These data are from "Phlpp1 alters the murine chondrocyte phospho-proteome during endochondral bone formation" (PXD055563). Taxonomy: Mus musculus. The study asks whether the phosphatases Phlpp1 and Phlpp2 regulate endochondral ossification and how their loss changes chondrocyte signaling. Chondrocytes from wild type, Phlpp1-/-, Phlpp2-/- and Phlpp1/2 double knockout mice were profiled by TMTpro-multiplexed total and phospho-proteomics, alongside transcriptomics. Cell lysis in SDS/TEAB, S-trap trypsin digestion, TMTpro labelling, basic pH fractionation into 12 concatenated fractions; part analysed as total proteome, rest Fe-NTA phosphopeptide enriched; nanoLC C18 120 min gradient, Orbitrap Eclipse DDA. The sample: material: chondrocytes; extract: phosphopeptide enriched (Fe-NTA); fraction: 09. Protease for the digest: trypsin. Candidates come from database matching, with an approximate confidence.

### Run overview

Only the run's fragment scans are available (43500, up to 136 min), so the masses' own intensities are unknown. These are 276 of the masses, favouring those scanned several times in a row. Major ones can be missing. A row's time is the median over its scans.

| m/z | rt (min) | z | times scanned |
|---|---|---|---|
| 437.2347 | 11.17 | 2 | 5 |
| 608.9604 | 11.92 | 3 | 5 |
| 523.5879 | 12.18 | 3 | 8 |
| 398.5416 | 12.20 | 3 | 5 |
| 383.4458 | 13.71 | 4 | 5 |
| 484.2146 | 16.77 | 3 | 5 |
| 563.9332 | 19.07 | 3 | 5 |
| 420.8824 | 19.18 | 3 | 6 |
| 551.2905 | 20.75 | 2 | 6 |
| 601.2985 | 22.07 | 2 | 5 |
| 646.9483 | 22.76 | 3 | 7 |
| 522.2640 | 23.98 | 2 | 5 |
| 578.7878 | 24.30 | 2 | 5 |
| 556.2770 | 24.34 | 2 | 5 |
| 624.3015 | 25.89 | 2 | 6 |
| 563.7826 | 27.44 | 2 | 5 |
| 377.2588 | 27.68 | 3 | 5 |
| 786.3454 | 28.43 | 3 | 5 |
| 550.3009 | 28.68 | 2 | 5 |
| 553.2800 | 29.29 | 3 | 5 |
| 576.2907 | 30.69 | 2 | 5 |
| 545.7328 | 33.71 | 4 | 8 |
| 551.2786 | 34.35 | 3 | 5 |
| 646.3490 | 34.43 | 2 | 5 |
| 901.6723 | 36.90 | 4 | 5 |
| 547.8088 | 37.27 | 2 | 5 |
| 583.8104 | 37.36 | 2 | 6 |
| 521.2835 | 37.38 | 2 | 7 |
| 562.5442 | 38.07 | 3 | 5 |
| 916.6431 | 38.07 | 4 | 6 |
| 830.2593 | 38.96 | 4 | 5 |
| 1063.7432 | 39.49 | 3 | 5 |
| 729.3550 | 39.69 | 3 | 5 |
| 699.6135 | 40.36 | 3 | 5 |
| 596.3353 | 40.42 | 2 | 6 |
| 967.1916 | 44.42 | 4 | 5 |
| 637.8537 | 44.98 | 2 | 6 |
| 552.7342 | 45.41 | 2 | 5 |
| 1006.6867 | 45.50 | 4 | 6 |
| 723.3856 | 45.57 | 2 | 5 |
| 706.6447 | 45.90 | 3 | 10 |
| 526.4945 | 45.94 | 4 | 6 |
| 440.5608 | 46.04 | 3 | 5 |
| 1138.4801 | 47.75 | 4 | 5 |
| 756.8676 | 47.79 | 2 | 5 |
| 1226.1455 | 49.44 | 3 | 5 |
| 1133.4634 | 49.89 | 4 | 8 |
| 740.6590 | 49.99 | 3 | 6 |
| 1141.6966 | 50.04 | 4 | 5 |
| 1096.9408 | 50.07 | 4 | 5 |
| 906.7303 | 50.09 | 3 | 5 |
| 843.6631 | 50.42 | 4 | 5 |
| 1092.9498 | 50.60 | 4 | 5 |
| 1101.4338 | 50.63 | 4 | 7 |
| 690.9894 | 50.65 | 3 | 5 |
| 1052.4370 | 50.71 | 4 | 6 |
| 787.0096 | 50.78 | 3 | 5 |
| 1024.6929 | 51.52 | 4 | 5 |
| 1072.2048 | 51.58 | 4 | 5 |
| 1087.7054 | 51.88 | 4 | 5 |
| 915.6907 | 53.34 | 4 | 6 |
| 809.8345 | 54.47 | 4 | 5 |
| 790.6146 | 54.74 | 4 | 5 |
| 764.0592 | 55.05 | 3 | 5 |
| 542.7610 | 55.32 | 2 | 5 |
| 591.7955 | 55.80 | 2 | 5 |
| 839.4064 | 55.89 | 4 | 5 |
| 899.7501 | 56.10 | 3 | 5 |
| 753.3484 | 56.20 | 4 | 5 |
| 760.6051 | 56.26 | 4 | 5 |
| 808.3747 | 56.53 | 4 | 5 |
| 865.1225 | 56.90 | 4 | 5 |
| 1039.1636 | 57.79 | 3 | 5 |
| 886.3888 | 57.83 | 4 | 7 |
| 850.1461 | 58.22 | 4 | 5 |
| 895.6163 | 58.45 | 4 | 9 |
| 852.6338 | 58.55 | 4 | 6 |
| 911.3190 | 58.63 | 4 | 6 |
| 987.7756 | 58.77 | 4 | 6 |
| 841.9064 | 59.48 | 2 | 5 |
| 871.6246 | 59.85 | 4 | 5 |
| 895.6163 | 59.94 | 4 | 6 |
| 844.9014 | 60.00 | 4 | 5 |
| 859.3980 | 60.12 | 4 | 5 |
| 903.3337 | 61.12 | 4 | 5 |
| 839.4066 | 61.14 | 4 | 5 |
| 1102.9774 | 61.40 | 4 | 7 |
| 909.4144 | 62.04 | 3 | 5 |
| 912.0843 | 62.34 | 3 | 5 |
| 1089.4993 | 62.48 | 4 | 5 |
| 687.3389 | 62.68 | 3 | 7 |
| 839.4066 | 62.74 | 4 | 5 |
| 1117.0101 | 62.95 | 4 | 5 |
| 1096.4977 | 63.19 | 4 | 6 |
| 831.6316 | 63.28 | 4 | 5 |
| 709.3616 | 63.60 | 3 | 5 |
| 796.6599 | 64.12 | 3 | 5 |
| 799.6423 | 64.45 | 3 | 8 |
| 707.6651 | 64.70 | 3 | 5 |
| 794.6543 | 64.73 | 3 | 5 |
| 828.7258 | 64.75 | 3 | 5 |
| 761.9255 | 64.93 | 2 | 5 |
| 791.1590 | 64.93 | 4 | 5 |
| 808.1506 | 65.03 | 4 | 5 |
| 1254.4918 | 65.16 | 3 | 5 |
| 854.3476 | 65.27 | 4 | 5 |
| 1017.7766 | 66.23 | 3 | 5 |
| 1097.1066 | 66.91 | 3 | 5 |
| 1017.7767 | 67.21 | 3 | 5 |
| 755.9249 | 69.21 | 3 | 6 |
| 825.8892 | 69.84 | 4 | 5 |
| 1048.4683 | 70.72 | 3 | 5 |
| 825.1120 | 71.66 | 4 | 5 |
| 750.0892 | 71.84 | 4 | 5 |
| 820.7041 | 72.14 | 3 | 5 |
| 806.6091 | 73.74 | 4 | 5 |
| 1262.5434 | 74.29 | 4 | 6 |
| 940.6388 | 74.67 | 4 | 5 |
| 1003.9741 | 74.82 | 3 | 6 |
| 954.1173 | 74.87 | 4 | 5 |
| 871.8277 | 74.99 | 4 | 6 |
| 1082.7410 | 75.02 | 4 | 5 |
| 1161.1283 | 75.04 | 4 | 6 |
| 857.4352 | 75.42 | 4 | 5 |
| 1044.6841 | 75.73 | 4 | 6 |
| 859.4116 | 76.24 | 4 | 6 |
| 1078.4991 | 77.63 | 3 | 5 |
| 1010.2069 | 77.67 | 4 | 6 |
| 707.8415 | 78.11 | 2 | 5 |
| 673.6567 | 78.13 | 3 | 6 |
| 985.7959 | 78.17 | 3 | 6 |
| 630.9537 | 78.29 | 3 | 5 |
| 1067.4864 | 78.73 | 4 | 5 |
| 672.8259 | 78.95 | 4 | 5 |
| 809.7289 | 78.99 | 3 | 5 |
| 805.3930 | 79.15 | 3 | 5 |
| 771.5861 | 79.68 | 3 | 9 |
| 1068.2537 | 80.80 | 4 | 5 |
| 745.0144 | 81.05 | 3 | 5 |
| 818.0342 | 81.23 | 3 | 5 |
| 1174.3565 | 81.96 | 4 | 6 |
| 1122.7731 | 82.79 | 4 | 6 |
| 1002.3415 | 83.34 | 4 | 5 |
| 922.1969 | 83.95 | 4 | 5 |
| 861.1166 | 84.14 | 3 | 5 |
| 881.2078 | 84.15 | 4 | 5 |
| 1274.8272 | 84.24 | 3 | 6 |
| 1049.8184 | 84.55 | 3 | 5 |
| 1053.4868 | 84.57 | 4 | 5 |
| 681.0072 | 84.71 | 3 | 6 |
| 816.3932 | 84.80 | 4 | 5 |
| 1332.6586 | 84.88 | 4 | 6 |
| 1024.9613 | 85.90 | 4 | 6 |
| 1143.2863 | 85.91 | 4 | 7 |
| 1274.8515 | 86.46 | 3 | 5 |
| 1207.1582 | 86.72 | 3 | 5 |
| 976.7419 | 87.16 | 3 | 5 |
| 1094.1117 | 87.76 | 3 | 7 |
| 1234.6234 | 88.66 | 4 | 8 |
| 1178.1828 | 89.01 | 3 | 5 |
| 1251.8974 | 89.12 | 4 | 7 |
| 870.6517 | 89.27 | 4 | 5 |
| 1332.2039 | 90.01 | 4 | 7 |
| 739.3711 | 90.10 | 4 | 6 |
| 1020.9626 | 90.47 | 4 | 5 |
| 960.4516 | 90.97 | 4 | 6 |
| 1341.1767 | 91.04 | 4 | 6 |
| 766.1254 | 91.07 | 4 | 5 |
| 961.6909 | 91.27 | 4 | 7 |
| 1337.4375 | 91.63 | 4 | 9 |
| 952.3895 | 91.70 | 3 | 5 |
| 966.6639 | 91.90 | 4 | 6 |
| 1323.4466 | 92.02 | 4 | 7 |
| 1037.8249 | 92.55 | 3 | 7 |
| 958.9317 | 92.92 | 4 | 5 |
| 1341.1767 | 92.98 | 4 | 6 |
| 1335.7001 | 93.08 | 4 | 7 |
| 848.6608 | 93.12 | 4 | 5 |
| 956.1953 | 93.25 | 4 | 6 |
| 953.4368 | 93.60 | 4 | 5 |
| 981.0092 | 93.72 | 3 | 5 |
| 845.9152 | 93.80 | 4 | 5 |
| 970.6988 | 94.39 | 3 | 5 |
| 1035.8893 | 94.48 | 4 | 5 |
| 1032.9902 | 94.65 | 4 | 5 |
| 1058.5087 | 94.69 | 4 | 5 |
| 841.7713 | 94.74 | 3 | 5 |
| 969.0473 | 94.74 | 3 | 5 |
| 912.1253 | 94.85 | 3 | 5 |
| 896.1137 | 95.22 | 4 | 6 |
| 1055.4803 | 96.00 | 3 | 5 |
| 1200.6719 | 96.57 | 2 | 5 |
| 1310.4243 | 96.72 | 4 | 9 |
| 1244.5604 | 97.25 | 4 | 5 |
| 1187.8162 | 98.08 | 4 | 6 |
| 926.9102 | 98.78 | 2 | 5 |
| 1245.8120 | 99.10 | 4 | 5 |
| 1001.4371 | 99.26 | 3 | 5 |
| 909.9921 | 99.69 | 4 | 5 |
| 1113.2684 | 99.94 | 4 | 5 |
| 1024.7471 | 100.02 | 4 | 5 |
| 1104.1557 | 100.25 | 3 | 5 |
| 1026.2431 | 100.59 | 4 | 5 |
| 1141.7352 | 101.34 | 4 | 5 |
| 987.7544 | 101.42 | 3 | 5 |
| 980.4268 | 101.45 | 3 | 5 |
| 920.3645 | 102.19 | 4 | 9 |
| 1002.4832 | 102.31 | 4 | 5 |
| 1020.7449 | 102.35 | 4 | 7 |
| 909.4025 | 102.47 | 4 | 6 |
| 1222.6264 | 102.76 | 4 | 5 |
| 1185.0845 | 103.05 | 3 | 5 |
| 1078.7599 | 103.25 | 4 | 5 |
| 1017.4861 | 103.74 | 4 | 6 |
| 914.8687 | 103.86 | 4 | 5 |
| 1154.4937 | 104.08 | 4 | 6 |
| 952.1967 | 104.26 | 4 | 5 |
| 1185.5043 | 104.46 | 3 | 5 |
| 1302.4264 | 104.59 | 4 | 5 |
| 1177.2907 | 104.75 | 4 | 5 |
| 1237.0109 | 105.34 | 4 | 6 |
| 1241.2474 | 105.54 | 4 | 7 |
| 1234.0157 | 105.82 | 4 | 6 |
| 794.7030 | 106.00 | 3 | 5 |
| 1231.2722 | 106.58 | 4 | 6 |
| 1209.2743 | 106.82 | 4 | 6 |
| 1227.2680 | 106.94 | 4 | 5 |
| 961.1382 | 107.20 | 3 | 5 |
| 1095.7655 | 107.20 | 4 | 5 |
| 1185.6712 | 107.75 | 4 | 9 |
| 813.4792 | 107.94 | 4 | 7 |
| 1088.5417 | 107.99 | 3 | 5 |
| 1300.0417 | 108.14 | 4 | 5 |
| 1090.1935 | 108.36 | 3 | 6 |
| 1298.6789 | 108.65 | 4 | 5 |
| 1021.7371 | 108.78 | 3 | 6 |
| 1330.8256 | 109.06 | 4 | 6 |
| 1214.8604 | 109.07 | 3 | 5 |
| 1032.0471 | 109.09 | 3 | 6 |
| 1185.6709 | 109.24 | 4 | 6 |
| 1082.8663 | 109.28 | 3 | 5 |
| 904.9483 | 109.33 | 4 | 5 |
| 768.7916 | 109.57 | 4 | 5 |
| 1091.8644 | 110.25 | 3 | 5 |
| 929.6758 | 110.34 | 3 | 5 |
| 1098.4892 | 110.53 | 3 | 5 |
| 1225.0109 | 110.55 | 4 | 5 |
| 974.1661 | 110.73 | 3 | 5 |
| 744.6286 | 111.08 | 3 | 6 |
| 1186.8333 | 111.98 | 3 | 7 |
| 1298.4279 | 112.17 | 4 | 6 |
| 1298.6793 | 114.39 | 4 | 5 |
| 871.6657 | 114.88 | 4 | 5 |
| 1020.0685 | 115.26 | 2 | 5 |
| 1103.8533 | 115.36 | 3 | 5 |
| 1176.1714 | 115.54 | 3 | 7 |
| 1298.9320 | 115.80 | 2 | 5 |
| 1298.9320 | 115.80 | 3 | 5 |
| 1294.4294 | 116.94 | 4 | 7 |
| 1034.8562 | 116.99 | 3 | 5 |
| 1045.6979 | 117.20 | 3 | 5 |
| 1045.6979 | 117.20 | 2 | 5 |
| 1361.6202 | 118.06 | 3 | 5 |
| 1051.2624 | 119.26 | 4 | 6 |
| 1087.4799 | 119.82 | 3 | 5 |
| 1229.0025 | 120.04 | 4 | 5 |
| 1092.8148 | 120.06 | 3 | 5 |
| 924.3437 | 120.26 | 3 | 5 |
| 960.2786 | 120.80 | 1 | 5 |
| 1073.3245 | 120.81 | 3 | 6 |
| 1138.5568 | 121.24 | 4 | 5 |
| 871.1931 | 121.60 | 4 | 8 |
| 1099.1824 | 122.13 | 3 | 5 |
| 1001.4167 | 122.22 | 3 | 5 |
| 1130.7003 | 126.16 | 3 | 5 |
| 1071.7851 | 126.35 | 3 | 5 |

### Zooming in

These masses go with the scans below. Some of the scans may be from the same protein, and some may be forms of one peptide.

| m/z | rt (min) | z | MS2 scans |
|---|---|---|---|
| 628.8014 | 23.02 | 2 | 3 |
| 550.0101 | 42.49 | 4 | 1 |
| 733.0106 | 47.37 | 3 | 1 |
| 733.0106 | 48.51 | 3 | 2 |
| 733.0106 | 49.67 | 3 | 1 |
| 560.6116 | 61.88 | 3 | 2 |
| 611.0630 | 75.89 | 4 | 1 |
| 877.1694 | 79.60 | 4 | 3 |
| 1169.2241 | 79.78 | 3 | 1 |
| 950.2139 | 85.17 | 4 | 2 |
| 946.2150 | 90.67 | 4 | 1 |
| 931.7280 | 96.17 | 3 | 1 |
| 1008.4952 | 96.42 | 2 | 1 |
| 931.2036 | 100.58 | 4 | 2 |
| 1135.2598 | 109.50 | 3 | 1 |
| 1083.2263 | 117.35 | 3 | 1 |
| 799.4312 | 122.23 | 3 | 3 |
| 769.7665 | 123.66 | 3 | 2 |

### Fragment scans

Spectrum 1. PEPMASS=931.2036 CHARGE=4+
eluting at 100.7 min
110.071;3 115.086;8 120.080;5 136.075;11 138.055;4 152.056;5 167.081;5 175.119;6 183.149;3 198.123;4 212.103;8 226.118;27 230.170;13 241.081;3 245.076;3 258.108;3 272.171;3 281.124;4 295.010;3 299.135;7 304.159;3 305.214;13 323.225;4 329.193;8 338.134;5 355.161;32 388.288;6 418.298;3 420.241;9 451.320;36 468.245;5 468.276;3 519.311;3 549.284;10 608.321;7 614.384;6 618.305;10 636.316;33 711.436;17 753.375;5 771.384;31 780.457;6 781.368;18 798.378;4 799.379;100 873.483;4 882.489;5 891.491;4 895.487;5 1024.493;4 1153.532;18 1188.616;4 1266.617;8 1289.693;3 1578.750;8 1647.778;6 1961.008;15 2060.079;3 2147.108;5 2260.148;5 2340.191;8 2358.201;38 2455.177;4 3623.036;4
Peak annotations: {"y1+": 451.320, "y2+": 614.384, "y3+": 711.436, "b1+": 420.241, "b2+": 549.284, "b3+": 636.316, "b4+": 799.379, "b6+": 1024.493, "b7+": 1153.532, "b8+": 1266.617, "y4-H3PO4+": 780.457, "y5-H3PO4+": 895.487, "y15-H3PO4+": 1961.008, "y16-H3PO4+": 2060.079, "y17-H3PO4+": 2147.108, "y19-H3PO4+": 2358.201, "y25-NH3++": 1578.750, "b3-H2O+": 618.305, "b4-H2O+": 781.368, "b19-NH3+": 2455.177, "a3+": 608.321, "a4+": 771.384, "internal PQ-CO": 198.123, "internal PN": 212.103, "internal PQ": 226.118, "internal QE": 258.108, "internal PNS-H2O": 281.124, "internal PNS": 299.135, "internal PQE": 355.161, "internal PQEL": 468.245, "imm(F)": 120.080, "imm(Y)": 136.075, "cleaved tag": 305.214}
Putative peptide: (tmtpro)-DESYPQELPNSVSTYRPFGLGSDS(ph)PYK(tmtpro)
Confidence in the match: high
From: Regulation of nuclear pre-mRNA domain-containing protein 2 (Rprd2, Q6NXI6)

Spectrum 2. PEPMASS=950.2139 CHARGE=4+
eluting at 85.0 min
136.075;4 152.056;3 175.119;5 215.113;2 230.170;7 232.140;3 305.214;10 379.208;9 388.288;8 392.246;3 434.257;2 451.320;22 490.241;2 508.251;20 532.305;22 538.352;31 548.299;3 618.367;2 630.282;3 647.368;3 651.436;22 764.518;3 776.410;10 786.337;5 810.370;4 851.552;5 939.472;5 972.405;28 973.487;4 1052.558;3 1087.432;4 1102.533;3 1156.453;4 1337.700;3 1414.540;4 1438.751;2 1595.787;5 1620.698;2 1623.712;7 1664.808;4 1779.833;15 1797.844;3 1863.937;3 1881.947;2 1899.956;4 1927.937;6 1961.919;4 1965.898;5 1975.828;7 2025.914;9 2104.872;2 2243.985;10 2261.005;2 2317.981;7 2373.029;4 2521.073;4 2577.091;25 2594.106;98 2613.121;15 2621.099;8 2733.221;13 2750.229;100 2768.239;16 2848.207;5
Peak annotations: {"y1+": 451.320, "y2+": 538.352, "y3+": 651.436, "y4+": 764.518, "y5+": 851.552, "b1+": 392.246, "b3+": 630.282, "b12+": 2025.914, "b3-H3PO4+": 532.305, "b5-H2O+": 810.370, "b7-H3PO4+": 973.487, "b8-H3PO4+": 1102.533, "b12-H3PO4+": 1927.937, "b12-CH4SO+": 1961.919, "cleaved tag": 305.214}
Putative peptide: (tmtpro)-SGT(ph)PTQDEM(ox)MDK(tmtpro)PTSSSVDTM(ox)SLLSK(tmtpro)
Confidence in the match: high
From: Regulation of nuclear pre-mRNA domain-containing protein 2 (Rprd2, Q6NXI6)

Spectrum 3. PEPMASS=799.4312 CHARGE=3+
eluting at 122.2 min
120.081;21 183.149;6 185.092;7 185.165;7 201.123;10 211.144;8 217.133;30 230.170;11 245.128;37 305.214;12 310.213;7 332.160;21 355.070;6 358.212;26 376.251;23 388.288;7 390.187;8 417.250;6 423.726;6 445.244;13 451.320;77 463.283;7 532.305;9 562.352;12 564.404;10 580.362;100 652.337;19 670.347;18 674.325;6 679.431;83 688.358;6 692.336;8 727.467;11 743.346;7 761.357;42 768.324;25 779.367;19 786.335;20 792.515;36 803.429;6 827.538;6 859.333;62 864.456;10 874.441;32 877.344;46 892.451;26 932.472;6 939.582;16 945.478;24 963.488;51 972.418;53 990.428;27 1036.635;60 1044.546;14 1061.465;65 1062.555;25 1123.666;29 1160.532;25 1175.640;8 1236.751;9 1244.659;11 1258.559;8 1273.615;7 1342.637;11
Peak annotations: {"y1+": 451.320, "y2+": 580.362, "y3+": 679.431, "y4+": 792.515, "y5+": 939.582, "y6+": 1036.635, "y7+": 1123.666, "y8+": 1236.751, "b1+": 376.251, "b2+": 463.283, "b5+": 877.344, "b6+": 990.428, "b7+": 1061.465, "b8+": 1160.532, "b9+": 1273.615, "y2-H2O+": 562.352, "b3-H3PO4+": 532.305, "b4-H3PO4+": 692.336, "b5-H3PO4+": 779.367, "b5-H2O+": 859.333, "b6-H3PO4+": 892.451, "b6-H2O+": 972.418, "b7-H3PO4+": 963.488, "b8-H3PO4+": 1062.555, "b9-H3PO4+": 1175.640, "b10-H2O+": 1342.637, "internal SP": 185.092, "internal SL": 201.123, "internal PF-CO": 217.133, "internal PF": 245.128, "internal SPF": 332.160, "internal PFL": 358.212, "internal ISPF": 445.244, "imm(F)": 120.081, "cleaved tag": 305.214}
Putative peptide: (tmtpro)-ASS(ph)C(cam)SLAVISPFLVEK(tmtpro)
Confidence in the match: high
From: Receptor-interacting serine/threonine-protein kinase 2 (Ripk2, P58801)

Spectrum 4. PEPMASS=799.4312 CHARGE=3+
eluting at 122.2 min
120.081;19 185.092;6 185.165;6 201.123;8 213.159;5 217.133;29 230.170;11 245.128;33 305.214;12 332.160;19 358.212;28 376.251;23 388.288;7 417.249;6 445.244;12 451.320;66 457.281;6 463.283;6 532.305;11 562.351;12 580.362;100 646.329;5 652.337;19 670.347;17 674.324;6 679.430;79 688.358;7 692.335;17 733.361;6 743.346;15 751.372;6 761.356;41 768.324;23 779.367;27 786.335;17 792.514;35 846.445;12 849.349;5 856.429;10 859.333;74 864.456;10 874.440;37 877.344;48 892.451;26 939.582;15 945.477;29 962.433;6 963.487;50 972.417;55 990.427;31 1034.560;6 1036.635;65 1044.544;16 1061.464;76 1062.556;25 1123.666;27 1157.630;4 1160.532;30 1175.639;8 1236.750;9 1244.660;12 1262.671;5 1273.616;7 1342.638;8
Same precursor as scan 3 and at about the same time. Recurring here: that scan's y1+, y2+, y3+, y4+, y5+, y6+, y7+ and y8+.
Peak annotations: {"y1+": 451.320, "y2+": 580.362, "y3+": 679.430, "y4+": 792.514, "y5+": 939.582, "y6+": 1036.635, "y7+": 1123.666, "y8+": 1236.750, "b1+": 376.251, "b2+": 463.283, "b5+": 877.344, "b6+": 990.427, "b7+": 1061.464, "b8+": 1160.532, "b9+": 1273.616, "y2-H2O+": 562.351, "b3-H3PO4+": 532.305, "b4-H3PO4+": 692.335, "b5-H3PO4+": 779.367, "b5-H2O+": 859.333, "b6-H3PO4+": 892.451, "b6-H2O+": 972.417, "b7-H3PO4+": 963.487, "b8-H3PO4+": 1062.556, "b9-H3PO4+": 1175.639, "b10-H3PO4+": 1262.671, "b10-H2O+": 1342.638, "a5+": 849.349, "a6+": 962.433, "internal SP": 185.092, "internal VI-CO": 185.165, "internal SL": 201.123, "internal VI": 213.159, "internal PF-CO": 217.133, "internal PF": 245.128, "internal SPF": 332.160, "internal PFL": 358.212, "internal ISPF": 445.244, "internal PFLV": 457.281, "imm(F)": 120.081, "cleaved tag": 305.214}
Putative peptide: (tmtpro)-ASS(ph)C(cam)SLAVISPFLVEK(tmtpro)
Confidence in the match: high
From: Receptor-interacting serine/threonine-protein kinase 2 (Ripk2, P58801)

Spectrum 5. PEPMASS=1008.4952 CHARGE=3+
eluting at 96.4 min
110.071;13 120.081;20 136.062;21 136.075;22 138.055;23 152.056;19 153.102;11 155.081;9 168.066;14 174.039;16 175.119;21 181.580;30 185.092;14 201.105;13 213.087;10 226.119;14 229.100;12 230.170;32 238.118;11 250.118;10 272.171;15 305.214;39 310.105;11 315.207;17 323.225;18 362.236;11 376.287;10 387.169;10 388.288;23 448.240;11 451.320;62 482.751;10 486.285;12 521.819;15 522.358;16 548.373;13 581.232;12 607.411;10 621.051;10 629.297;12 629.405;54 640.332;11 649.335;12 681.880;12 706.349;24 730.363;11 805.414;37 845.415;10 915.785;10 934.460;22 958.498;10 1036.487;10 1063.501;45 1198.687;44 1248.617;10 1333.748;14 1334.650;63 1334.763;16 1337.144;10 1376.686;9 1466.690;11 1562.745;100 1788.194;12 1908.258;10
Peak annotations: {"y1+": 175.119, "y6+": 706.349, "y7+": 805.414, "y8+": 934.460, "y9+": 1063.501, "y12+": 1334.650, "y14+": 1562.745, "b5++": 448.240, "b10++": 730.363, "b21++": 1337.144, "b3-H3PO4+": 629.405, "b3-H3PO4++": 315.207, "b6-H2O++": 482.751, "b7-H3PO4++": 486.285, "b9-H3PO4+": 1198.687, "internal PM-CO": 201.105, "internal PM": 229.100, "internal PMSA": 387.169, "internal PMSALE": 629.297, "imm(Y)": 136.075, "cleaved tag": 305.214}
Putative peptide: (tmtpro)-RVS(ph)PASSVQYPMSALEEVQTQSSR with an M+2 precursor
Confidence in the match: very high
From: Protein TASOR 2 (Tasor2, Q5DTT3)

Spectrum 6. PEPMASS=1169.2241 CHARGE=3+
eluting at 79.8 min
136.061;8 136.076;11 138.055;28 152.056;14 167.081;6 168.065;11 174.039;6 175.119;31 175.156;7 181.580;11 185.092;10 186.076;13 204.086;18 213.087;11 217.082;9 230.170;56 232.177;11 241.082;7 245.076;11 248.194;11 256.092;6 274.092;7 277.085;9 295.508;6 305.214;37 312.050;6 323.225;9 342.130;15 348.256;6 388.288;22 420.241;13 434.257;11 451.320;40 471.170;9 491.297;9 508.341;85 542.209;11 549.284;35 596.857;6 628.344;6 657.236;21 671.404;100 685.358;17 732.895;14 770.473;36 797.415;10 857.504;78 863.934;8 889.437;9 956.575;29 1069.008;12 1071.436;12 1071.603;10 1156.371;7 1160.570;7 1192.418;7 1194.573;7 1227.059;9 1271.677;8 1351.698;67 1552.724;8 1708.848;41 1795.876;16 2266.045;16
Peak annotations: {"y1+": 451.320, "y2+": 508.341, "y3+": 671.404, "y4+": 770.473, "y5+": 857.504, "y6+": 956.575, "y7+": 1071.603, "y9+": 1271.677, "b1+": 434.257, "b2+": 549.284, "b3++": 491.297, "b7++": 685.358, "b10++": 863.934, "b7-H2O+": 1351.698, "b8-H2O++": 732.895, "b9-H2O++": 797.415, "b10-H2O+": 1708.848, "b11-H3PO4+": 1795.876, "b14-H3PO4++": 1069.008, "b15-H3PO4+": 2266.045, "internal ED-CO": 217.082, "internal ED": 245.076, "internal PED": 342.130, "internal PEDE": 471.170, "internal PEDEA": 542.209, "internal PEDEAD": 657.236, "imm(Y)": 136.076, "cleaved tag": 305.214}
Putative peptide: (tmtpro)-EDK(tmtpro)ADSDLEDS(ph)PEDEADVSVYGK(tmtpro)
Confidence in the match: low
Not ruled out: (tmtpro)-EDK(tmtpro)ADS(ph)DLEDSPEDEADVSVYGK(tmtpro) (low)
Localization is not certain.
From: Kinesin-like protein KIF20A (Kif20a, P97329)

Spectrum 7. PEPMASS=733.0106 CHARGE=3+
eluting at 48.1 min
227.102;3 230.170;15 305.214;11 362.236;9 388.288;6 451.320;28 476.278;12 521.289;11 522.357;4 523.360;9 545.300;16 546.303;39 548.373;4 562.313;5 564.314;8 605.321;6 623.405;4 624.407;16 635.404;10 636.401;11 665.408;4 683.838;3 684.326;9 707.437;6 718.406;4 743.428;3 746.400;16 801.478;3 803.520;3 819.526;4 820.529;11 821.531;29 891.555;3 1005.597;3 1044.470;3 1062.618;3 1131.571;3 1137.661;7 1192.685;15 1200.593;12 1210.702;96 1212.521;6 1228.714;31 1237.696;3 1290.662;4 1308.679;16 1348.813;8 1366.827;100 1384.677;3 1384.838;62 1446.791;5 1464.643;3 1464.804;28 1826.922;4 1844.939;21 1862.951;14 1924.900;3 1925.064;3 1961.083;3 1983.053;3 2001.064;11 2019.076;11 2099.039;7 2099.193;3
Peak annotations: {"y1+": 451.320, "y3+": 635.404, "b1+": 362.236, "b2+": 476.278, "b3+": 605.321, "b8+": 1131.571, "y5-H3PO4+": 801.478, "b9-H3PO4+": 1200.593, "b11-H3PO4+": 1464.643, "cleaved tag": 305.214}
Putative peptide: (tmtpro)-GNEPGSERS(ph)PS(ph)PSK(tmtpro)
Confidence in the match: moderate
Not ruled out: (tmtpro)-GNEPGSERS(ph)PSPS(ph)K(tmtpro) (very low)
Localization is not certain.
From: Regulation of nuclear pre-mRNA domain-containing protein 2 (Rprd2, Q6NXI6)

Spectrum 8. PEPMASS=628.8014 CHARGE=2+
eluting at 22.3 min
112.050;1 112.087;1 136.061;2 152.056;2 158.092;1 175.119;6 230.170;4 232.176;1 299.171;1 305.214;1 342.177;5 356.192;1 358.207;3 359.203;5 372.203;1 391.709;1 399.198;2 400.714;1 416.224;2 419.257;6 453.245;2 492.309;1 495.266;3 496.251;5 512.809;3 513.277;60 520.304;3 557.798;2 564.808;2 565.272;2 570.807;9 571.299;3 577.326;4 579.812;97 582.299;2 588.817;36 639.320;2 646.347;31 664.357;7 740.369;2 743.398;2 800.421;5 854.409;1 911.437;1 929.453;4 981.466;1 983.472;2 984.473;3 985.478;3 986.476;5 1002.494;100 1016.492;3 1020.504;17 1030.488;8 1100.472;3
Peak annotations: {"y1+": 175.119, "y3+": 359.203, "y4+": 416.224, "y5+": 513.277, "b1+": 419.257, "b2+": 520.304, "b3+": 577.326, "y1-NH3+": 158.092, "y3-NH3+": 342.177, "y4-NH3+": 399.198, "y5-H2O+": 495.266, "y5-NH3+": 496.251, "y6-H3PO4+": 582.299, "y7-H3PO4+": 639.320, "y8-H3PO4+": 740.369, "b4-H3PO4+": 646.347, "b5-H3PO4+": 743.398, "b6-H3PO4+": 800.421, "a2+": 492.309, "parent-H3PO4++": 579.812, "imm(R-NH3)": 112.087, "cleaved tag": 305.214}
Putative peptide: (tmtpro)-NTGS(ph)PGPSR
Confidence in the match: very high
From: Receptor-interacting serine/threonine-protein kinase 2 (Ripk2, P58801)

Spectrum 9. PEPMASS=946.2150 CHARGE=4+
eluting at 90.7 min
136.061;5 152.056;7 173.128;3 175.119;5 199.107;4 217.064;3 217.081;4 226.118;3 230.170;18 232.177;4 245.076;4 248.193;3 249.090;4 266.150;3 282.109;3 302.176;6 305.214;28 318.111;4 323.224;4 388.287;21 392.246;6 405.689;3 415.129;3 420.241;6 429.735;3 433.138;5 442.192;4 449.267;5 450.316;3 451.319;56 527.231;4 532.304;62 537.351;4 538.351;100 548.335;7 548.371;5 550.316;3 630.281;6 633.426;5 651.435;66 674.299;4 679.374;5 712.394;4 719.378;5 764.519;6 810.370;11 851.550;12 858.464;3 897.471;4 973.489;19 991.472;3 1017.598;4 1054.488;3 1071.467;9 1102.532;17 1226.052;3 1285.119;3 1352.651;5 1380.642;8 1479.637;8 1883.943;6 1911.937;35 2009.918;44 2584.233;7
Against scan 2, the neutral mass is about 16.00 Da lighter. Shared peaks include that scan's b1+, b3+, y1+, y2+, y3+, y4+ and y5+. Shifted by that mass: that scan's b12+ to 2009.918.
Peak annotations: {"y1+": 451.319, "y2+": 538.351, "y3+": 651.435, "y4+": 764.519, "y5+": 851.550, "y7++": 550.316, "b1+": 392.246, "b2+": 449.267, "b3+": 630.281, "b7+": 1071.467, "b12+": 2009.918, "y3-H2O+": 633.426, "b3-H3PO4+": 532.304, "b5-H2O+": 810.370, "b6-H3PO4+": 858.464, "b7-H3PO4+": 973.489, "b8-H3PO4+": 1102.532, "b11-H3PO4+": 1479.637, "b12-H3PO4+": 1911.937, "b17-H2O++": 1226.052, "internal PT": 199.107, "internal DT": 217.081, "internal DE": 245.076, "internal TM(ox)": 249.090, "internal PTQD": 442.192, "internal DK(tmtpro)": 548.335, "internal MDK(tmtpro)": 679.374, "cleaved tag": 305.214}
Putative peptide: (tmtpro)-SGT(ph)PTQDEMMDK(tmtpro)PTSSSVDTM(ox)SLLSK(tmtpro)
Confidence in the match: very high
From: Regulation of nuclear pre-mRNA domain-containing protein 2 (Rprd2, Q6NXI6)

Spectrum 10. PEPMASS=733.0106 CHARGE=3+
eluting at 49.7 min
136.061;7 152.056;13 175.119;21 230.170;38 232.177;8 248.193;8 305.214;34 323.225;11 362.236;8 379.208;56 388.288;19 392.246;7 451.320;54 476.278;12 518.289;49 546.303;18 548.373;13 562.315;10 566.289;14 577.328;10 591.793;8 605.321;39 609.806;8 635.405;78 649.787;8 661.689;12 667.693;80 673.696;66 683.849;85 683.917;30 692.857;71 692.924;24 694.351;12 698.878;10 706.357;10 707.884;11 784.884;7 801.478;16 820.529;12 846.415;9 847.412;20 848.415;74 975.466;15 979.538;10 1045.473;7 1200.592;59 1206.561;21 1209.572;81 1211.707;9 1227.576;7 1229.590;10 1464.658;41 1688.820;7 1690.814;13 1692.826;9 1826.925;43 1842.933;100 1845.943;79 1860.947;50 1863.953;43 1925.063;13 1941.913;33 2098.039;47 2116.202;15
Peak annotations: {"y1+": 451.320, "y3+": 635.405, "b1+": 362.236, "b2+": 476.278, "b3+": 605.321, "b7+": 975.466, "b8++": 566.289, "b9++": 649.787, "y5-H3PO4+": 801.478, "b9-H3PO4+": 1200.592, "a3+": 577.328, "cleaved tag": 305.214}
Putative peptide: (tmtpro)-GNEPGSERS(ph)PS(ph)PSK(tmtpro)
Confidence in the match: very high
From: Regulation of nuclear pre-mRNA domain-containing protein 2 (Rprd2, Q6NXI6)

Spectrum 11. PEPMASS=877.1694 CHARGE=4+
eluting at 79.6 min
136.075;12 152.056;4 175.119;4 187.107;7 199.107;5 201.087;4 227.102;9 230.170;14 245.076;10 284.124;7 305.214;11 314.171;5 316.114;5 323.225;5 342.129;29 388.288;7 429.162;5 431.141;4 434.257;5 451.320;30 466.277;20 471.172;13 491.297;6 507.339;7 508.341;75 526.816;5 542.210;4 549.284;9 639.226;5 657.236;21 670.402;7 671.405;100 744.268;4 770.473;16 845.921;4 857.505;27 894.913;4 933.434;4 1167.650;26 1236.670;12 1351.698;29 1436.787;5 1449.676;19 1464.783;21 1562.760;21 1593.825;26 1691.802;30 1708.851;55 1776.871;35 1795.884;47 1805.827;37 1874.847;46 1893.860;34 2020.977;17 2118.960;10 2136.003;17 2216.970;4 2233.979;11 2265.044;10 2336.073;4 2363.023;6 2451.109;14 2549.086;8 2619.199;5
Peak annotations: {"y1+": 451.320, "y2+": 508.341, "y3+": 671.405, "y4+": 770.473, "y5+": 857.505, "b1+": 434.257, "b2+": 549.284, "b3++": 491.297, "b4++": 526.816, "b5+": 1167.650, "b7+": 1449.676, "b8+": 1562.760, "b9+": 1691.802, "b11+": 1893.860, "b6-H3PO4+": 1236.670, "b7-H3PO4+": 1351.698, "b8-H3PO4+": 1464.783, "b9-H3PO4+": 1593.825, "b10-H3PO4+": 1708.851, "b10-H2O++": 894.913, "b11-H3PO4+": 1795.884, "b14-H2O+": 2216.970, "internal VS": 187.107, "internal PE-CO": 199.107, "internal EA": 201.087, "internal PE": 227.102, "internal ED": 245.076, "internal DEA": 316.114, "internal PED": 342.129, "internal EDSP": 429.162, "internal DEAD": 431.141, "internal PEDE": 471.172, "internal PEDEA": 542.210, "internal PEDEAD": 657.236, "imm(Y)": 136.075, "cleaved tag": 305.214}
Putative peptide: (tmtpro)-EDK(tmtpro)ADS(ph)DLEDSPEDEADVSVYGK(tmtpro)
Confidence in the match: very high
From: Kinesin-like protein KIF20A (Kif20a, P97329)

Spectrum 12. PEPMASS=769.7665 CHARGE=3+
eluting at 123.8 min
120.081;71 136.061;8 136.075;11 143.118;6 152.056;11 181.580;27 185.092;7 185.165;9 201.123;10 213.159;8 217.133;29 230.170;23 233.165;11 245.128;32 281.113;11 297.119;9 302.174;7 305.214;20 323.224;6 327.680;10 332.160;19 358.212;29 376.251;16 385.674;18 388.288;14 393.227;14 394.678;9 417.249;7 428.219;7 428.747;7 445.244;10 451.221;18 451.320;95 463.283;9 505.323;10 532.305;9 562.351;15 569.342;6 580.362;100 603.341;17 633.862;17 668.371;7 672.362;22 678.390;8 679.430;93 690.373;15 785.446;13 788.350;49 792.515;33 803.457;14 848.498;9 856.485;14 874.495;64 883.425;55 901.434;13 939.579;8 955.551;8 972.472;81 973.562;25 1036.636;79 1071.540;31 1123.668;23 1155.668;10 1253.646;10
Compared with scan 3, this peptide measures about 88.99 Da lighter. Shared peaks include that scan's b2+, y1+, y2+, y3+, y4+, y5+, y6+ and y7+. Moved by the same mass: that scan's b6+ to 901.434, b8+ to 1071.540.
Peak annotations: {"y1+": 451.320, "y2+": 580.362, "y3+": 679.430, "y4+": 792.515, "y5+": 939.579, "y6+": 1036.636, "y7+": 1123.668, "b1+": 376.251, "b2+": 463.283, "b6+": 901.434, "b8+": 1071.540, "y2-H2O+": 562.351, "b3-H2O+": 532.305, "b10-H2O+": 1253.646, "internal SP": 185.092, "internal VI-CO": 185.165, "internal SL": 201.123, "internal VI": 213.159, "internal PF-CO": 217.133, "internal PF": 245.128, "internal SPF": 332.160, "internal PFL": 358.212, "internal ISPF": 445.244, "imm(F)": 120.081, "cleaved tag": 305.214}
Putative peptide: (tmtpro)-ASSC(triox)SLAVISPFLVEK(tmtpro)
Confidence in the match: high
From: Receptor-interacting serine/threonine-protein kinase 2 (Ripk2, P58801)

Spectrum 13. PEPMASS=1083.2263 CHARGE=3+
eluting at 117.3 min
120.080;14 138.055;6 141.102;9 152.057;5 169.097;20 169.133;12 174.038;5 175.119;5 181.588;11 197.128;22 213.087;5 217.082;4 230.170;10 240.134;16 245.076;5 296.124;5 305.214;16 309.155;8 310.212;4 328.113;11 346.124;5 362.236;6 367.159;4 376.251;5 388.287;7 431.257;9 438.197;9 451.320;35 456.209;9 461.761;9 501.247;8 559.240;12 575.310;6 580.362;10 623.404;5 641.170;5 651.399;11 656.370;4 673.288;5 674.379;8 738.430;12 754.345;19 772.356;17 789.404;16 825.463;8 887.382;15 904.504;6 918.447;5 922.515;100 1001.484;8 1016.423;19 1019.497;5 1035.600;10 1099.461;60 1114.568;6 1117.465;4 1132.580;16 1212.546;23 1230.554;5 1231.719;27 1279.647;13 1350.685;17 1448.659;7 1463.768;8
Peak annotations: {"y1+": 451.320, "y2+": 580.362, "y3+": 651.399, "y4+": 738.430, "y5+": 825.463, "y6+": 922.515, "y6++": 461.761, "y7+": 1035.600, "y9+": 1231.719, "b1+": 362.236, "b4+": 673.288, "b5+": 772.356, "b6+": 887.382, "b7+": 1016.423, "b8+": 1117.465, "b9+": 1230.554, "b11+": 1448.659, "y6-H2O+": 904.504, "b2-H3PO4+": 431.257, "b4-H3PO4+": 575.310, "b5-H3PO4+": 674.379, "b5-H2O+": 754.345, "b6-H3PO4+": 789.404, "b7-H3PO4+": 918.447, "b8-H3PO4+": 1019.497, "b8-H2O+": 1099.461, "b9-H3PO4+": 1132.580, "b9-H2O+": 1212.546, "b10-H3PO4+": 1279.647, "b11-H3PO4+": 1350.685, "b12-H3PO4+": 1463.768, "internal PA-CO": 141.102, "internal PA": 169.097, "internal PV-CO": 169.133, "internal PV": 197.128, "internal SE": 217.082, "internal PAA": 240.134, "internal DE": 245.076, "internal PVI": 310.212, "internal DET-H2O": 328.113, "internal DET": 346.124, "internal PAASE": 456.209, "imm(F)": 120.080, "cleaved tag": 305.214}
Putative peptide: (tmtpro)-GS(ph)GSVDETLFALPAASEPVIPSSAEK(tmtpro)
Confidence in the match: high
From: Reticulon-4 (Rtn4, Q99P72)

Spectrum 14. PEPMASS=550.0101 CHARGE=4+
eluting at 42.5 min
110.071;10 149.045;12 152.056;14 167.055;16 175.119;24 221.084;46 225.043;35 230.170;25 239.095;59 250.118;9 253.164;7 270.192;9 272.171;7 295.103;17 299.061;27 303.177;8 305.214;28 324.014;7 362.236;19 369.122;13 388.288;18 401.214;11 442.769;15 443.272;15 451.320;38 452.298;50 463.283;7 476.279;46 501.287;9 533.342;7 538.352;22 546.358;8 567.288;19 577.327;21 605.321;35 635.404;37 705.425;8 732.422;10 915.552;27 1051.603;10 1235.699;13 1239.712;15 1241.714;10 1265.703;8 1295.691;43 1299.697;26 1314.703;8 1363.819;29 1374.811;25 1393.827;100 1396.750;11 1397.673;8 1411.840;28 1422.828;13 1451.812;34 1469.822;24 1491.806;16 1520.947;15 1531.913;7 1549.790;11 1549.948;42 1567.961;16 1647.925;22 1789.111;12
Same neutral mass as scan 10, at another charge, but 7 min earlier. The peaks in common include scan 10's b1+, b2+, b3+, y1+ and y3+.
Peak annotations: {"y1+": 451.320, "y2+": 538.352, "y3+": 635.404, "b1+": 362.236, "b2+": 476.279, "b3+": 605.321, "y10-H3PO4+": 1397.673, "a3+": 577.327, "cleaved tag": 305.214}
Putative peptide: (tmtpro)-GNEPGSERS(ph)PS(ph)PSK(tmtpro)
Confidence in the match: low
Not ruled out: (tmtpro)-GNEPGS(ph)ERSPS(ph)PSK(tmtpro) (very low); (tmtpro)-GNEPGS(ph)ERS(ph)PSPSK(tmtpro) (very low)
Localization is not certain.
From: Regulation of nuclear pre-mRNA domain-containing protein 2 (Rprd2, Q6NXI6)

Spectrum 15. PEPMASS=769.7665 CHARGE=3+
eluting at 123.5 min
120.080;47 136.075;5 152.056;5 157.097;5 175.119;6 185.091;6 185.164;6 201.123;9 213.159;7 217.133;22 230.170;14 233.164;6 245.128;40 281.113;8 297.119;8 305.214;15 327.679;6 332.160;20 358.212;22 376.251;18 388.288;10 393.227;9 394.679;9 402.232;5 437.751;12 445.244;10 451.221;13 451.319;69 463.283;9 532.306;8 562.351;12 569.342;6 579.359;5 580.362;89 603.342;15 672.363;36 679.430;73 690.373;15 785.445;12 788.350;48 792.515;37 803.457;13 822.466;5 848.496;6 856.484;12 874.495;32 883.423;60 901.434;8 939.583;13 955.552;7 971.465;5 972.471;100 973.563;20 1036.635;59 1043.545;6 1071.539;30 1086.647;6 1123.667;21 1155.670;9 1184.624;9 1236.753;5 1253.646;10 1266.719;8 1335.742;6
The same precursor as scan 12 and at about the same time. The peaks in common include that scan's b8+, y1+, y2+, y3+, y4+, y5+, y6+ and y7+.
Peak annotations: {"y1+": 451.319, "y2+": 580.362, "y3+": 679.430, "y4+": 792.515, "y5+": 939.583, "y6+": 1036.635, "y7+": 1123.667, "y8+": 1236.753, "b1+": 376.251, "b2+": 463.283, "b7+": 972.471, "b8+": 1071.539, "b9+": 1184.624, "y2-H2O+": 562.351, "b3-H2O+": 532.306, "b10-H2O+": 1253.646, "internal SP-CO": 157.097, "internal SP": 185.091, "internal VI-CO": 185.164, "internal SL": 201.123, "internal VI": 213.159, "internal PF-CO": 217.133, "internal PF": 245.128, "internal SPF": 332.160, "internal PFL": 358.212, "internal ISPF": 445.244, "imm(F)": 120.080, "cleaved tag": 305.214}
Putative peptide: (tmtpro)-ASSC(triox)SLAVISPFLVEK(tmtpro)
Confidence in the match: high
From: Receptor-interacting serine/threonine-protein kinase 2 (Ripk2, P58801)

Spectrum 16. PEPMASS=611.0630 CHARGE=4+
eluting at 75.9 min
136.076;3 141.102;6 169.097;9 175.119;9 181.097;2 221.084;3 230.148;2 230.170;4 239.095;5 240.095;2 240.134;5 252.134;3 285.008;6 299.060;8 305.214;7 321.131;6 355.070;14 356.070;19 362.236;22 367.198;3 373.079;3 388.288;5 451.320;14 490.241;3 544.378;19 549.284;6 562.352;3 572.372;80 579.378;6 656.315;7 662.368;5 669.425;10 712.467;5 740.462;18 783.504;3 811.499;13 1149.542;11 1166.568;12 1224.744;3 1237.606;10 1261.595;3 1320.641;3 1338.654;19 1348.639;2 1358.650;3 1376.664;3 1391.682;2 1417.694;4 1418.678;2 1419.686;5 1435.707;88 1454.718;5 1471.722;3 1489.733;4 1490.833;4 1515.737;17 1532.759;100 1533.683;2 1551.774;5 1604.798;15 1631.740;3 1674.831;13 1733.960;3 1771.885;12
Peak annotations: {"y1+": 175.119, "y3+": 490.241, "y12+": 1533.683, "b1+": 362.236, "b3+": 572.372, "b4+": 669.425, "b5+": 740.462, "b6+": 811.499, "y5-H3PO4+": 656.315, "y9-H3PO4+": 1166.568, "y10-H3PO4+": 1237.606, "y11-H3PO4+": 1338.654, "y12-H3PO4+": 1435.707, "y13-H3PO4+": 1532.759, "y15-H3PO4+": 1674.831, "y16-H3PO4+": 1771.885, "a3+": 544.378, "a5+": 712.467, "a6+": 783.504, "internal PA-CO": 141.102, "internal PA": 169.097, "internal PAA": 240.134, "internal APPT": 367.198, "cleaved tag": 305.214}
Putative peptide: (tmtpro)-GPLPAAPPTAPERQPS(ph)WER
Confidence in the match: very high
From: Reticulon-4 (Rtn4, Q99P72)

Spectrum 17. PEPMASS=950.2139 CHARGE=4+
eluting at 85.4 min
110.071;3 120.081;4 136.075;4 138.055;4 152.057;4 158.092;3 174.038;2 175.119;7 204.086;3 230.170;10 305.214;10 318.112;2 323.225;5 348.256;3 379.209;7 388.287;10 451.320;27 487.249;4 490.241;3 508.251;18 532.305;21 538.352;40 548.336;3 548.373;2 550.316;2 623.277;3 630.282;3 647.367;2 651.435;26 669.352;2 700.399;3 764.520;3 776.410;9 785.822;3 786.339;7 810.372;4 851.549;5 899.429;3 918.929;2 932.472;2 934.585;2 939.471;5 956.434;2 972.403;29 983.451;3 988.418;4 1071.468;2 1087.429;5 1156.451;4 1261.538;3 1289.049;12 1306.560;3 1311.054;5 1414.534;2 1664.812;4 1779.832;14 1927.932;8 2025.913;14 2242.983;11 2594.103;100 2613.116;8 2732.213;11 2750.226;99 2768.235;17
The same precursor as scan 2 and at about the same time. Shared peaks include scan 2's b3+, b12+, y1+, y2+, y3+, y4+ and y5+.
Peak annotations: {"y1+": 451.320, "y2+": 538.352, "y3+": 651.435, "y4+": 764.520, "y5+": 851.549, "y7++": 550.316, "b3+": 630.282, "b6+": 956.434, "b7+": 1071.468, "b12+": 2025.913, "y6-CH4SO+": 934.585, "b3-H3PO4+": 532.305, "b5-H2O+": 810.372, "b12-H3PO4+": 1927.932, "cleaved tag": 305.214}
Putative peptide: (tmtpro)-SGT(ph)PTQDEM(ox)MDK(tmtpro)PTSSSVDTM(ox)SLLSK(tmtpro)
Confidence in the match: low
Not ruled out: (tmtpro)-SGTPT(ph)QDEM(ox)MDK(tmtpro)PTSSSVDTM(ox)SLLSK(tmtpro) (very low); (tmtpro)-SGTPT(ph)QDEMM(ox)DK(tmtpro)PTSSSVDTM(ox)SLLSK(tmtpro) (very low); (tmtpro)-S(ph)GTPTQDEM(ox)MDK(tmtpro)PTSSSVDTM(ox)SLLSK(tmtpro) (very low)
Localization is not certain.
From: Regulation of nuclear pre-mRNA domain-containing protein 2 (Rprd2, Q6NXI6)

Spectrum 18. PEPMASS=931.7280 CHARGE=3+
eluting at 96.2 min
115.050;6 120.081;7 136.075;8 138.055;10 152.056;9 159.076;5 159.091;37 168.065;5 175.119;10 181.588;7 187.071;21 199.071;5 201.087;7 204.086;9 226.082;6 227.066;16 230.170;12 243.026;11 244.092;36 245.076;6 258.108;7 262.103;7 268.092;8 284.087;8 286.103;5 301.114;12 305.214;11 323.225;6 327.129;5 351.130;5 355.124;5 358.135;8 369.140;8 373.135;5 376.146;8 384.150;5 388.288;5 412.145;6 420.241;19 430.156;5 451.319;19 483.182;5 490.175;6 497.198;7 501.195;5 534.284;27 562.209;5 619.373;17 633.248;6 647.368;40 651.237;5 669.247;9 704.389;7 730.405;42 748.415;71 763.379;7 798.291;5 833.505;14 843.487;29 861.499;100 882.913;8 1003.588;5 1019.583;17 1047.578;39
Peak annotations: {"y2+": 262.103, "y4+": 376.146, "y6+": 562.209, "y7+": 633.248, "b1+": 420.241, "b2+": 534.284, "b3+": 647.368, "b4+": 748.415, "b5+": 861.499, "b6+": 1047.578, "y1-H2O+": 115.050, "y2-H2O+": 244.092, "y2-NH3+": 245.076, "y3-H2O+": 301.114, "y4-H2O+": 358.135, "b4-H2O+": 730.405, "b5-H2O+": 843.487, "a3+": 619.373, "a5+": 833.505, "a6+": 1019.583, "internal GE-CO": 159.076, "internal GE": 187.071, "internal EA": 201.087, "internal EAG": 258.108, "internal GDEA": 373.135, "internal QGDE": 430.156, "imm(W)": 159.091, "cleaved tag": 305.214}
Putative peptide: (tmtpro)-DNLTLWTS(ph)DTQGDEAEAGEGGEN
Confidence in the match: low
Not ruled out: (tmtpro)-DNLTLWT(ph)SDTQGDEAEAGEGGEN (very low); (tmtpro)-DNLTLWTSDT(ph)QGDEAEAGEGGEN (very low)
Localization is not certain.
From: 14-3-3 protein zeta/delta (Ywhaz, P63101)

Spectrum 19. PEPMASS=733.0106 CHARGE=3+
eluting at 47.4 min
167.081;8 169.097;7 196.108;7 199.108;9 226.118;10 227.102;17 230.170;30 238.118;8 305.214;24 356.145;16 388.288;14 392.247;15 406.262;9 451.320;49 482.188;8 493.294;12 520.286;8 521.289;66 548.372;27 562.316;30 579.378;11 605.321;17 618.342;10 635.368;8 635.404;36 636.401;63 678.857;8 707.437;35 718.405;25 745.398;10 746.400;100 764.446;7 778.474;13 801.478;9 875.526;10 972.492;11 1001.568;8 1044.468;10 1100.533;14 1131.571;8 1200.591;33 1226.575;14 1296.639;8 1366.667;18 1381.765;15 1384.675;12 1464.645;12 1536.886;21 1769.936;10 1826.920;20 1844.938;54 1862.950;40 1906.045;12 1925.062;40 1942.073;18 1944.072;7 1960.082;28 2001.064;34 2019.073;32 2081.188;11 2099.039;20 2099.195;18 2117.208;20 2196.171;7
The same precursor as scan 10, but 2 min earlier. Shared peaks include scan 10's b3+, y1+ and y3+.
Peak annotations: {"y1+": 451.320, "y3+": 635.404, "b3+": 605.321, "b8+": 1131.571, "y5-H3PO4+": 801.478, "b9-H3PO4+": 1200.591, "b11-H3PO4+": 1464.645, "cleaved tag": 305.214}
Putative peptide: (tmtpro)-GNEPGSERS(ph)PS(ph)PSK(tmtpro)
Confidence in the match: high
From: Regulation of nuclear pre-mRNA domain-containing protein 2 (Rprd2, Q6NXI6)

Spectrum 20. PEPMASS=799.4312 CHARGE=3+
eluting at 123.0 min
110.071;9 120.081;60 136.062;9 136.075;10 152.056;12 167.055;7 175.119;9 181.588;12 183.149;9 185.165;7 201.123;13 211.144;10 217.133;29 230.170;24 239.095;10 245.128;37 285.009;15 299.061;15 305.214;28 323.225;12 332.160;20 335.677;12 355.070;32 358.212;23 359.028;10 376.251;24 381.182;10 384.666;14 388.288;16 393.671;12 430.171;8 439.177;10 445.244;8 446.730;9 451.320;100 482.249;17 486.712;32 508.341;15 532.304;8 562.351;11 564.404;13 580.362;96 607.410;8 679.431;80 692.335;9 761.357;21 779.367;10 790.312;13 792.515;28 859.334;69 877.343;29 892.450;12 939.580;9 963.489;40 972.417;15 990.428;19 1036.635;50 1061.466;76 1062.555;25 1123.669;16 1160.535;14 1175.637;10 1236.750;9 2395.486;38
Same precursor as scan 3. A modification may sit on another residue here, which would move the fragments between the two sites. Recurring here: that scan's y1+, y2+, y3+, y4+, y5+, y6+, y7+ and y8+.
Peak annotations: {"y1+": 451.320, "y2+": 580.362, "y3+": 679.431, "y4+": 792.515, "y5+": 939.580, "y6+": 1036.635, "y7+": 1123.669, "y8+": 1236.750, "b1+": 376.251, "b4+": 790.312, "b5+": 877.343, "b6+": 990.428, "b7+": 1061.466, "b8+": 1160.535, "y2-H2O+": 562.351, "b3-H3PO4+": 532.304, "b4-H3PO4+": 692.335, "b5-H3PO4+": 779.367, "b5-H2O+": 859.334, "b6-H3PO4+": 892.450, "b6-H2O+": 972.417, "b7-H3PO4+": 963.489, "b8-H3PO4+": 1062.555, "b9-H3PO4+": 1175.637, "internal SL": 201.123, "internal PF-CO": 217.133, "internal PF": 245.128, "internal SPF": 332.160, "internal PFL": 358.212, "internal ISPF": 445.244, "imm(F)": 120.081, "cleaved tag": 305.214}
Putative peptide: (tmtpro)-AS(ph)SC(cam)SLAVISPFLVEK(tmtpro)
Confidence in the match: low
Not ruled out: (tmtpro)-ASS(ph)C(cam)SLAVISPFLVEK(tmtpro) (low)
Localization is not certain.
From: Receptor-interacting serine/threonine-protein kinase 2 (Ripk2, P58801)

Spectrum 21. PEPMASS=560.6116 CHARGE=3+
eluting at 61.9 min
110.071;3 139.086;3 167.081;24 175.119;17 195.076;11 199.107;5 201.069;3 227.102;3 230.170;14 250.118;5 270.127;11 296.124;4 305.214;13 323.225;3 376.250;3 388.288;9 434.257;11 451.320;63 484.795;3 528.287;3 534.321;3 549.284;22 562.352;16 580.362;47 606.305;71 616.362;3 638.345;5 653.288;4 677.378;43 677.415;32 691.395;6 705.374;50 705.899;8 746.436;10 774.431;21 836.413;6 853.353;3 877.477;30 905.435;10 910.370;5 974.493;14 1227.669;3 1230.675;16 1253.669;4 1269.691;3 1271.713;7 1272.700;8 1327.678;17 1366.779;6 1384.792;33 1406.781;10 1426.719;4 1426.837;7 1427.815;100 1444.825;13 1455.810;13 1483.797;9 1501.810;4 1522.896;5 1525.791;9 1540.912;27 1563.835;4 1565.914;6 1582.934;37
Peak annotations: {"y1+": 451.320, "y2+": 580.362, "y3+": 677.415, "b1+": 434.257, "b2+": 549.284, "b3+": 606.305, "b4+": 705.374, "b5+": 836.413, "y2-H2O+": 562.352, "y4-H3PO4+": 746.436, "y5-H3PO4+": 877.477, "b6-H3PO4+": 905.435, "a4+": 677.378, "cleaved tag": 305.214}
Putative peptide: (tmtpro)-EDGVMS(ph)PEK(tmtpro)
Confidence in the match: very high
From: Reticulon-4 (Rtn4, Q99P72)

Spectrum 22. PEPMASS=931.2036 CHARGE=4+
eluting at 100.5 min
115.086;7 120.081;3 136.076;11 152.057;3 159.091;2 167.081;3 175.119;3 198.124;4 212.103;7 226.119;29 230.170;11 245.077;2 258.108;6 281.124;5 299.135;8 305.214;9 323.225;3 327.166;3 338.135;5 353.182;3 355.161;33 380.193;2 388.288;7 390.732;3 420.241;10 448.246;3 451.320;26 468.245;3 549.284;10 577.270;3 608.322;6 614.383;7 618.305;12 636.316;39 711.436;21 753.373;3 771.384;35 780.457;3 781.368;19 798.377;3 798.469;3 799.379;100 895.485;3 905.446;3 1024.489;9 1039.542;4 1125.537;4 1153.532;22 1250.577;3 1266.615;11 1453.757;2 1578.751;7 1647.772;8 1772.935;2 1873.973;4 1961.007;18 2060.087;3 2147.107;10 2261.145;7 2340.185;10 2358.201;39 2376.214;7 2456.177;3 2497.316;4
The same precursor as scan 1 and at about the same time. Shared peaks include scan 1's b3+, b4+, b6+, b7+, b8+, y1+, y2+ and y3+.
Peak annotations: {"y1+": 451.320, "y2+": 614.383, "y3+": 711.436, "y19+": 2456.177, "b1+": 420.241, "b2+": 549.284, "b3+": 636.316, "b4+": 799.379, "b6+": 1024.489, "b7+": 1153.532, "b8+": 1266.615, "y4-H3PO4+": 780.457, "y4-H3PO4++": 390.732, "y5-H3PO4+": 895.485, "y5-H3PO4++": 448.246, "y7-H3PO4+": 1039.542, "y11-H3PO4+": 1453.757, "y13-H3PO4+": 1772.935, "y14-H3PO4+": 1873.973, "y15-H3PO4+": 1961.007, "y16-H3PO4+": 2060.087, "y17-H3PO4+": 2147.107, "y18-H3PO4+": 2261.145, "y19-H3PO4+": 2358.201, "y25-NH3++": 1578.751, "b3-H2O+": 618.305, "b4-H2O+": 781.368, "a3+": 608.322, "a4+": 771.384, "a7+": 1125.537, "internal PQ-CO": 198.124, "internal PN": 212.103, "internal PQ": 226.119, "internal QE": 258.108, "internal PNS-H2O": 281.124, "internal PNS": 299.135, "internal PQE": 355.161, "internal PQEL": 468.245, "imm(F)": 120.081, "imm(Y)": 136.076, "cleaved tag": 305.214}
Putative peptide: (tmtpro)-DESYPQELPNSVSTYRPFGLGSDS(ph)PYK(tmtpro)
Confidence in the match: high
From: Regulation of nuclear pre-mRNA domain-containing protein 2 (Rprd2, Q6NXI6)

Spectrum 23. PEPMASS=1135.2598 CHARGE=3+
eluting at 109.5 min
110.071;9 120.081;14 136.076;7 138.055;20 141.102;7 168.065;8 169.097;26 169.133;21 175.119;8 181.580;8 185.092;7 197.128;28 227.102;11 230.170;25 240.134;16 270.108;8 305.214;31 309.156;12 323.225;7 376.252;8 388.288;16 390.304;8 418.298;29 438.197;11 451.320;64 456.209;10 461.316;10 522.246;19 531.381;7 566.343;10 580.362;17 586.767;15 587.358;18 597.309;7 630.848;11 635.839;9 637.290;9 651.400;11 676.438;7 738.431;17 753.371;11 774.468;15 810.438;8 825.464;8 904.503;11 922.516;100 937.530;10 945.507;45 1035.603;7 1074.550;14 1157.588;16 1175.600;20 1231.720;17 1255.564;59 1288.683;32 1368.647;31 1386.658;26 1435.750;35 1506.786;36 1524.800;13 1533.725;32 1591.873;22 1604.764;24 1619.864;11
Compared with scan 13, the neutral mass is about 156.10 Da heavier. Shared peaks include scan 13's y1+, y2+, y3+, y4+, y5+, y6+, y7+ and y9+. Moved by the same mass: scan 13's b9+ to 1386.658 (b10+ here), b11+ to 1604.764 (b12+ here).
Peak annotations: {"y1+": 451.320, "y2+": 580.362, "y3+": 651.400, "y4+": 738.431, "y5+": 825.464, "y6+": 922.516, "y7+": 1035.603, "y9+": 1231.720, "b1+": 461.316, "b7++": 522.246, "b8++": 586.767, "b9++": 637.290, "b10+": 1386.658, "b11+": 1533.725, "b12+": 1604.764, "y6-H2O+": 904.503, "b3-H3PO4+": 587.358, "b7-H3PO4+": 945.507, "b8-H3PO4+": 1074.550, "b9-H3PO4+": 1175.600, "b9-H2O+": 1255.564, "b10-H3PO4+": 1288.683, "b10-H2O+": 1368.647, "b11-H3PO4+": 1435.750, "b12-H3PO4+": 1506.786, "b13-H3PO4+": 1619.864, "b13-H3PO4++": 810.438, "internal PA-CO": 141.102, "internal PA": 169.097, "internal PV-CO": 169.133, "internal PS": 185.092, "internal PV": 197.128, "internal EP": 227.102, "internal PAA": 240.134, "internal PAASE": 456.209, "imm(F)": 120.081, "cleaved tag": 305.214}
Putative peptide: (tmtpro)-RGS(ph)GSVDETLFALPAASEPVIPSSAEK(tmtpro)
Confidence in the match: low
Not ruled out: (tmtpro)-RGSGS(ph)VDETLFALPAASEPVIPSSAEK(tmtpro) (low)
Localization is not certain.
From: Reticulon-4 (Rtn4, Q99P72)

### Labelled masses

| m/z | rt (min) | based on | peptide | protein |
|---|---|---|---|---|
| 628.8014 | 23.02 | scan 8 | (tmtpro)-NTGS(ph)PGPSR | Ripk2 |
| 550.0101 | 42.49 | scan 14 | (tmtpro)-GNEPGSERS(ph)PS(ph)PSK(tmtpro) (site uncertain) | Rprd2 |
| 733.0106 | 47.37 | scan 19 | (tmtpro)-GNEPGSERS(ph)PS(ph)PSK(tmtpro) | Rprd2 |
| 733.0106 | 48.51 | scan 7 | (tmtpro)-GNEPGSERS(ph)PS(ph)PSK(tmtpro) (site uncertain) | Rprd2 |
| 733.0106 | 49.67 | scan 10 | (tmtpro)-GNEPGSERS(ph)PS(ph)PSK(tmtpro) | Rprd2 |
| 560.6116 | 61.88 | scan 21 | (tmtpro)-EDGVMS(ph)PEK(tmtpro) | Rtn4 |
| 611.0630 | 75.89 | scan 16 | (tmtpro)-GPLPAAPPTAPERQPS(ph)WER | Rtn4 |
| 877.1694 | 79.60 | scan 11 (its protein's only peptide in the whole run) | (tmtpro)-EDK(tmtpro)ADS(ph)DLEDSPEDEADVSVYGK(tmtpro) | Kif20a (rests on one peptide) |
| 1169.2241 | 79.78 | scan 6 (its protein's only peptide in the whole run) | (tmtpro)-EDK(tmtpro)ADSDLEDS(ph)PEDEADVSVYGK(tmtpro) (site uncertain) | Kif20a (rests on one peptide) |
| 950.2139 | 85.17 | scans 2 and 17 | (tmtpro)-SGT(ph)PTQDEM(ox)MDK(tmtpro)PTSSSVDTM(ox)SLLSK(tmtpro) | Rprd2 |
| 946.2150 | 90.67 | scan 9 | (tmtpro)-SGT(ph)PTQDEMMDK(tmtpro)PTSSSVDTM(ox)SLLSK(tmtpro) | Rprd2 |
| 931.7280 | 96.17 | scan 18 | (tmtpro)-DNLTLWTS(ph)DTQGDEAEAGEGGEN (site uncertain) | Ywhaz |
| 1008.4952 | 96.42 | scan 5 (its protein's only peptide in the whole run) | (tmtpro)-RVS(ph)PASSVQYPMSALEEVQTQSSR with an M+2 precursor | Tasor2 (rests on one peptide) |
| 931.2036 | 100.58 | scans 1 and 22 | (tmtpro)-DESYPQELPNSVSTYRPFGLGSDS(ph)PYK(tmtpro) | Rprd2 |
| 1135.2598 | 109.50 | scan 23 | (tmtpro)-RGS(ph)GSVDETLFALPAASEPVIPSSAEK(tmtpro) (site uncertain) | Rtn4 |
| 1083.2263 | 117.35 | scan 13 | (tmtpro)-GS(ph)GSVDETLFALPAASEPVIPSSAEK(tmtpro) | Rtn4 |
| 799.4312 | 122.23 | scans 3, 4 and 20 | (tmtpro)-ASS(ph)C(cam)SLAVISPFLVEK(tmtpro) | Ripk2 |
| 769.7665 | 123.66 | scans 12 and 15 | (tmtpro)-ASSC(triox)SLAVISPFLVEK(tmtpro) | Ripk2 |

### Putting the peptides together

- Scans 1, 2, 7, 9, 10, 14, 17, 19 and 22: 3 peptides of Regulation of nuclear pre-mRNA domain-containing protein 2 (Rprd2, Q6NXI6). These scans cover residues 749-774, 794-820 and 939-952 of its 1469 residues.
- Scans 3, 4, 8, 12, 15 and 20: 2 peptides of Receptor-interacting serine/threonine-protein kinase 2 (Ripk2, P58801). These scans cover residues 353-361 and 410-425 of its 539 residues.
- Scans 13, 16, 21 and 23: 4 peptides of Reticulon-4 (Rtn4, Q99P72). These scans cover residues 90-108, 163-189 and 339-347 of its 1162 residues.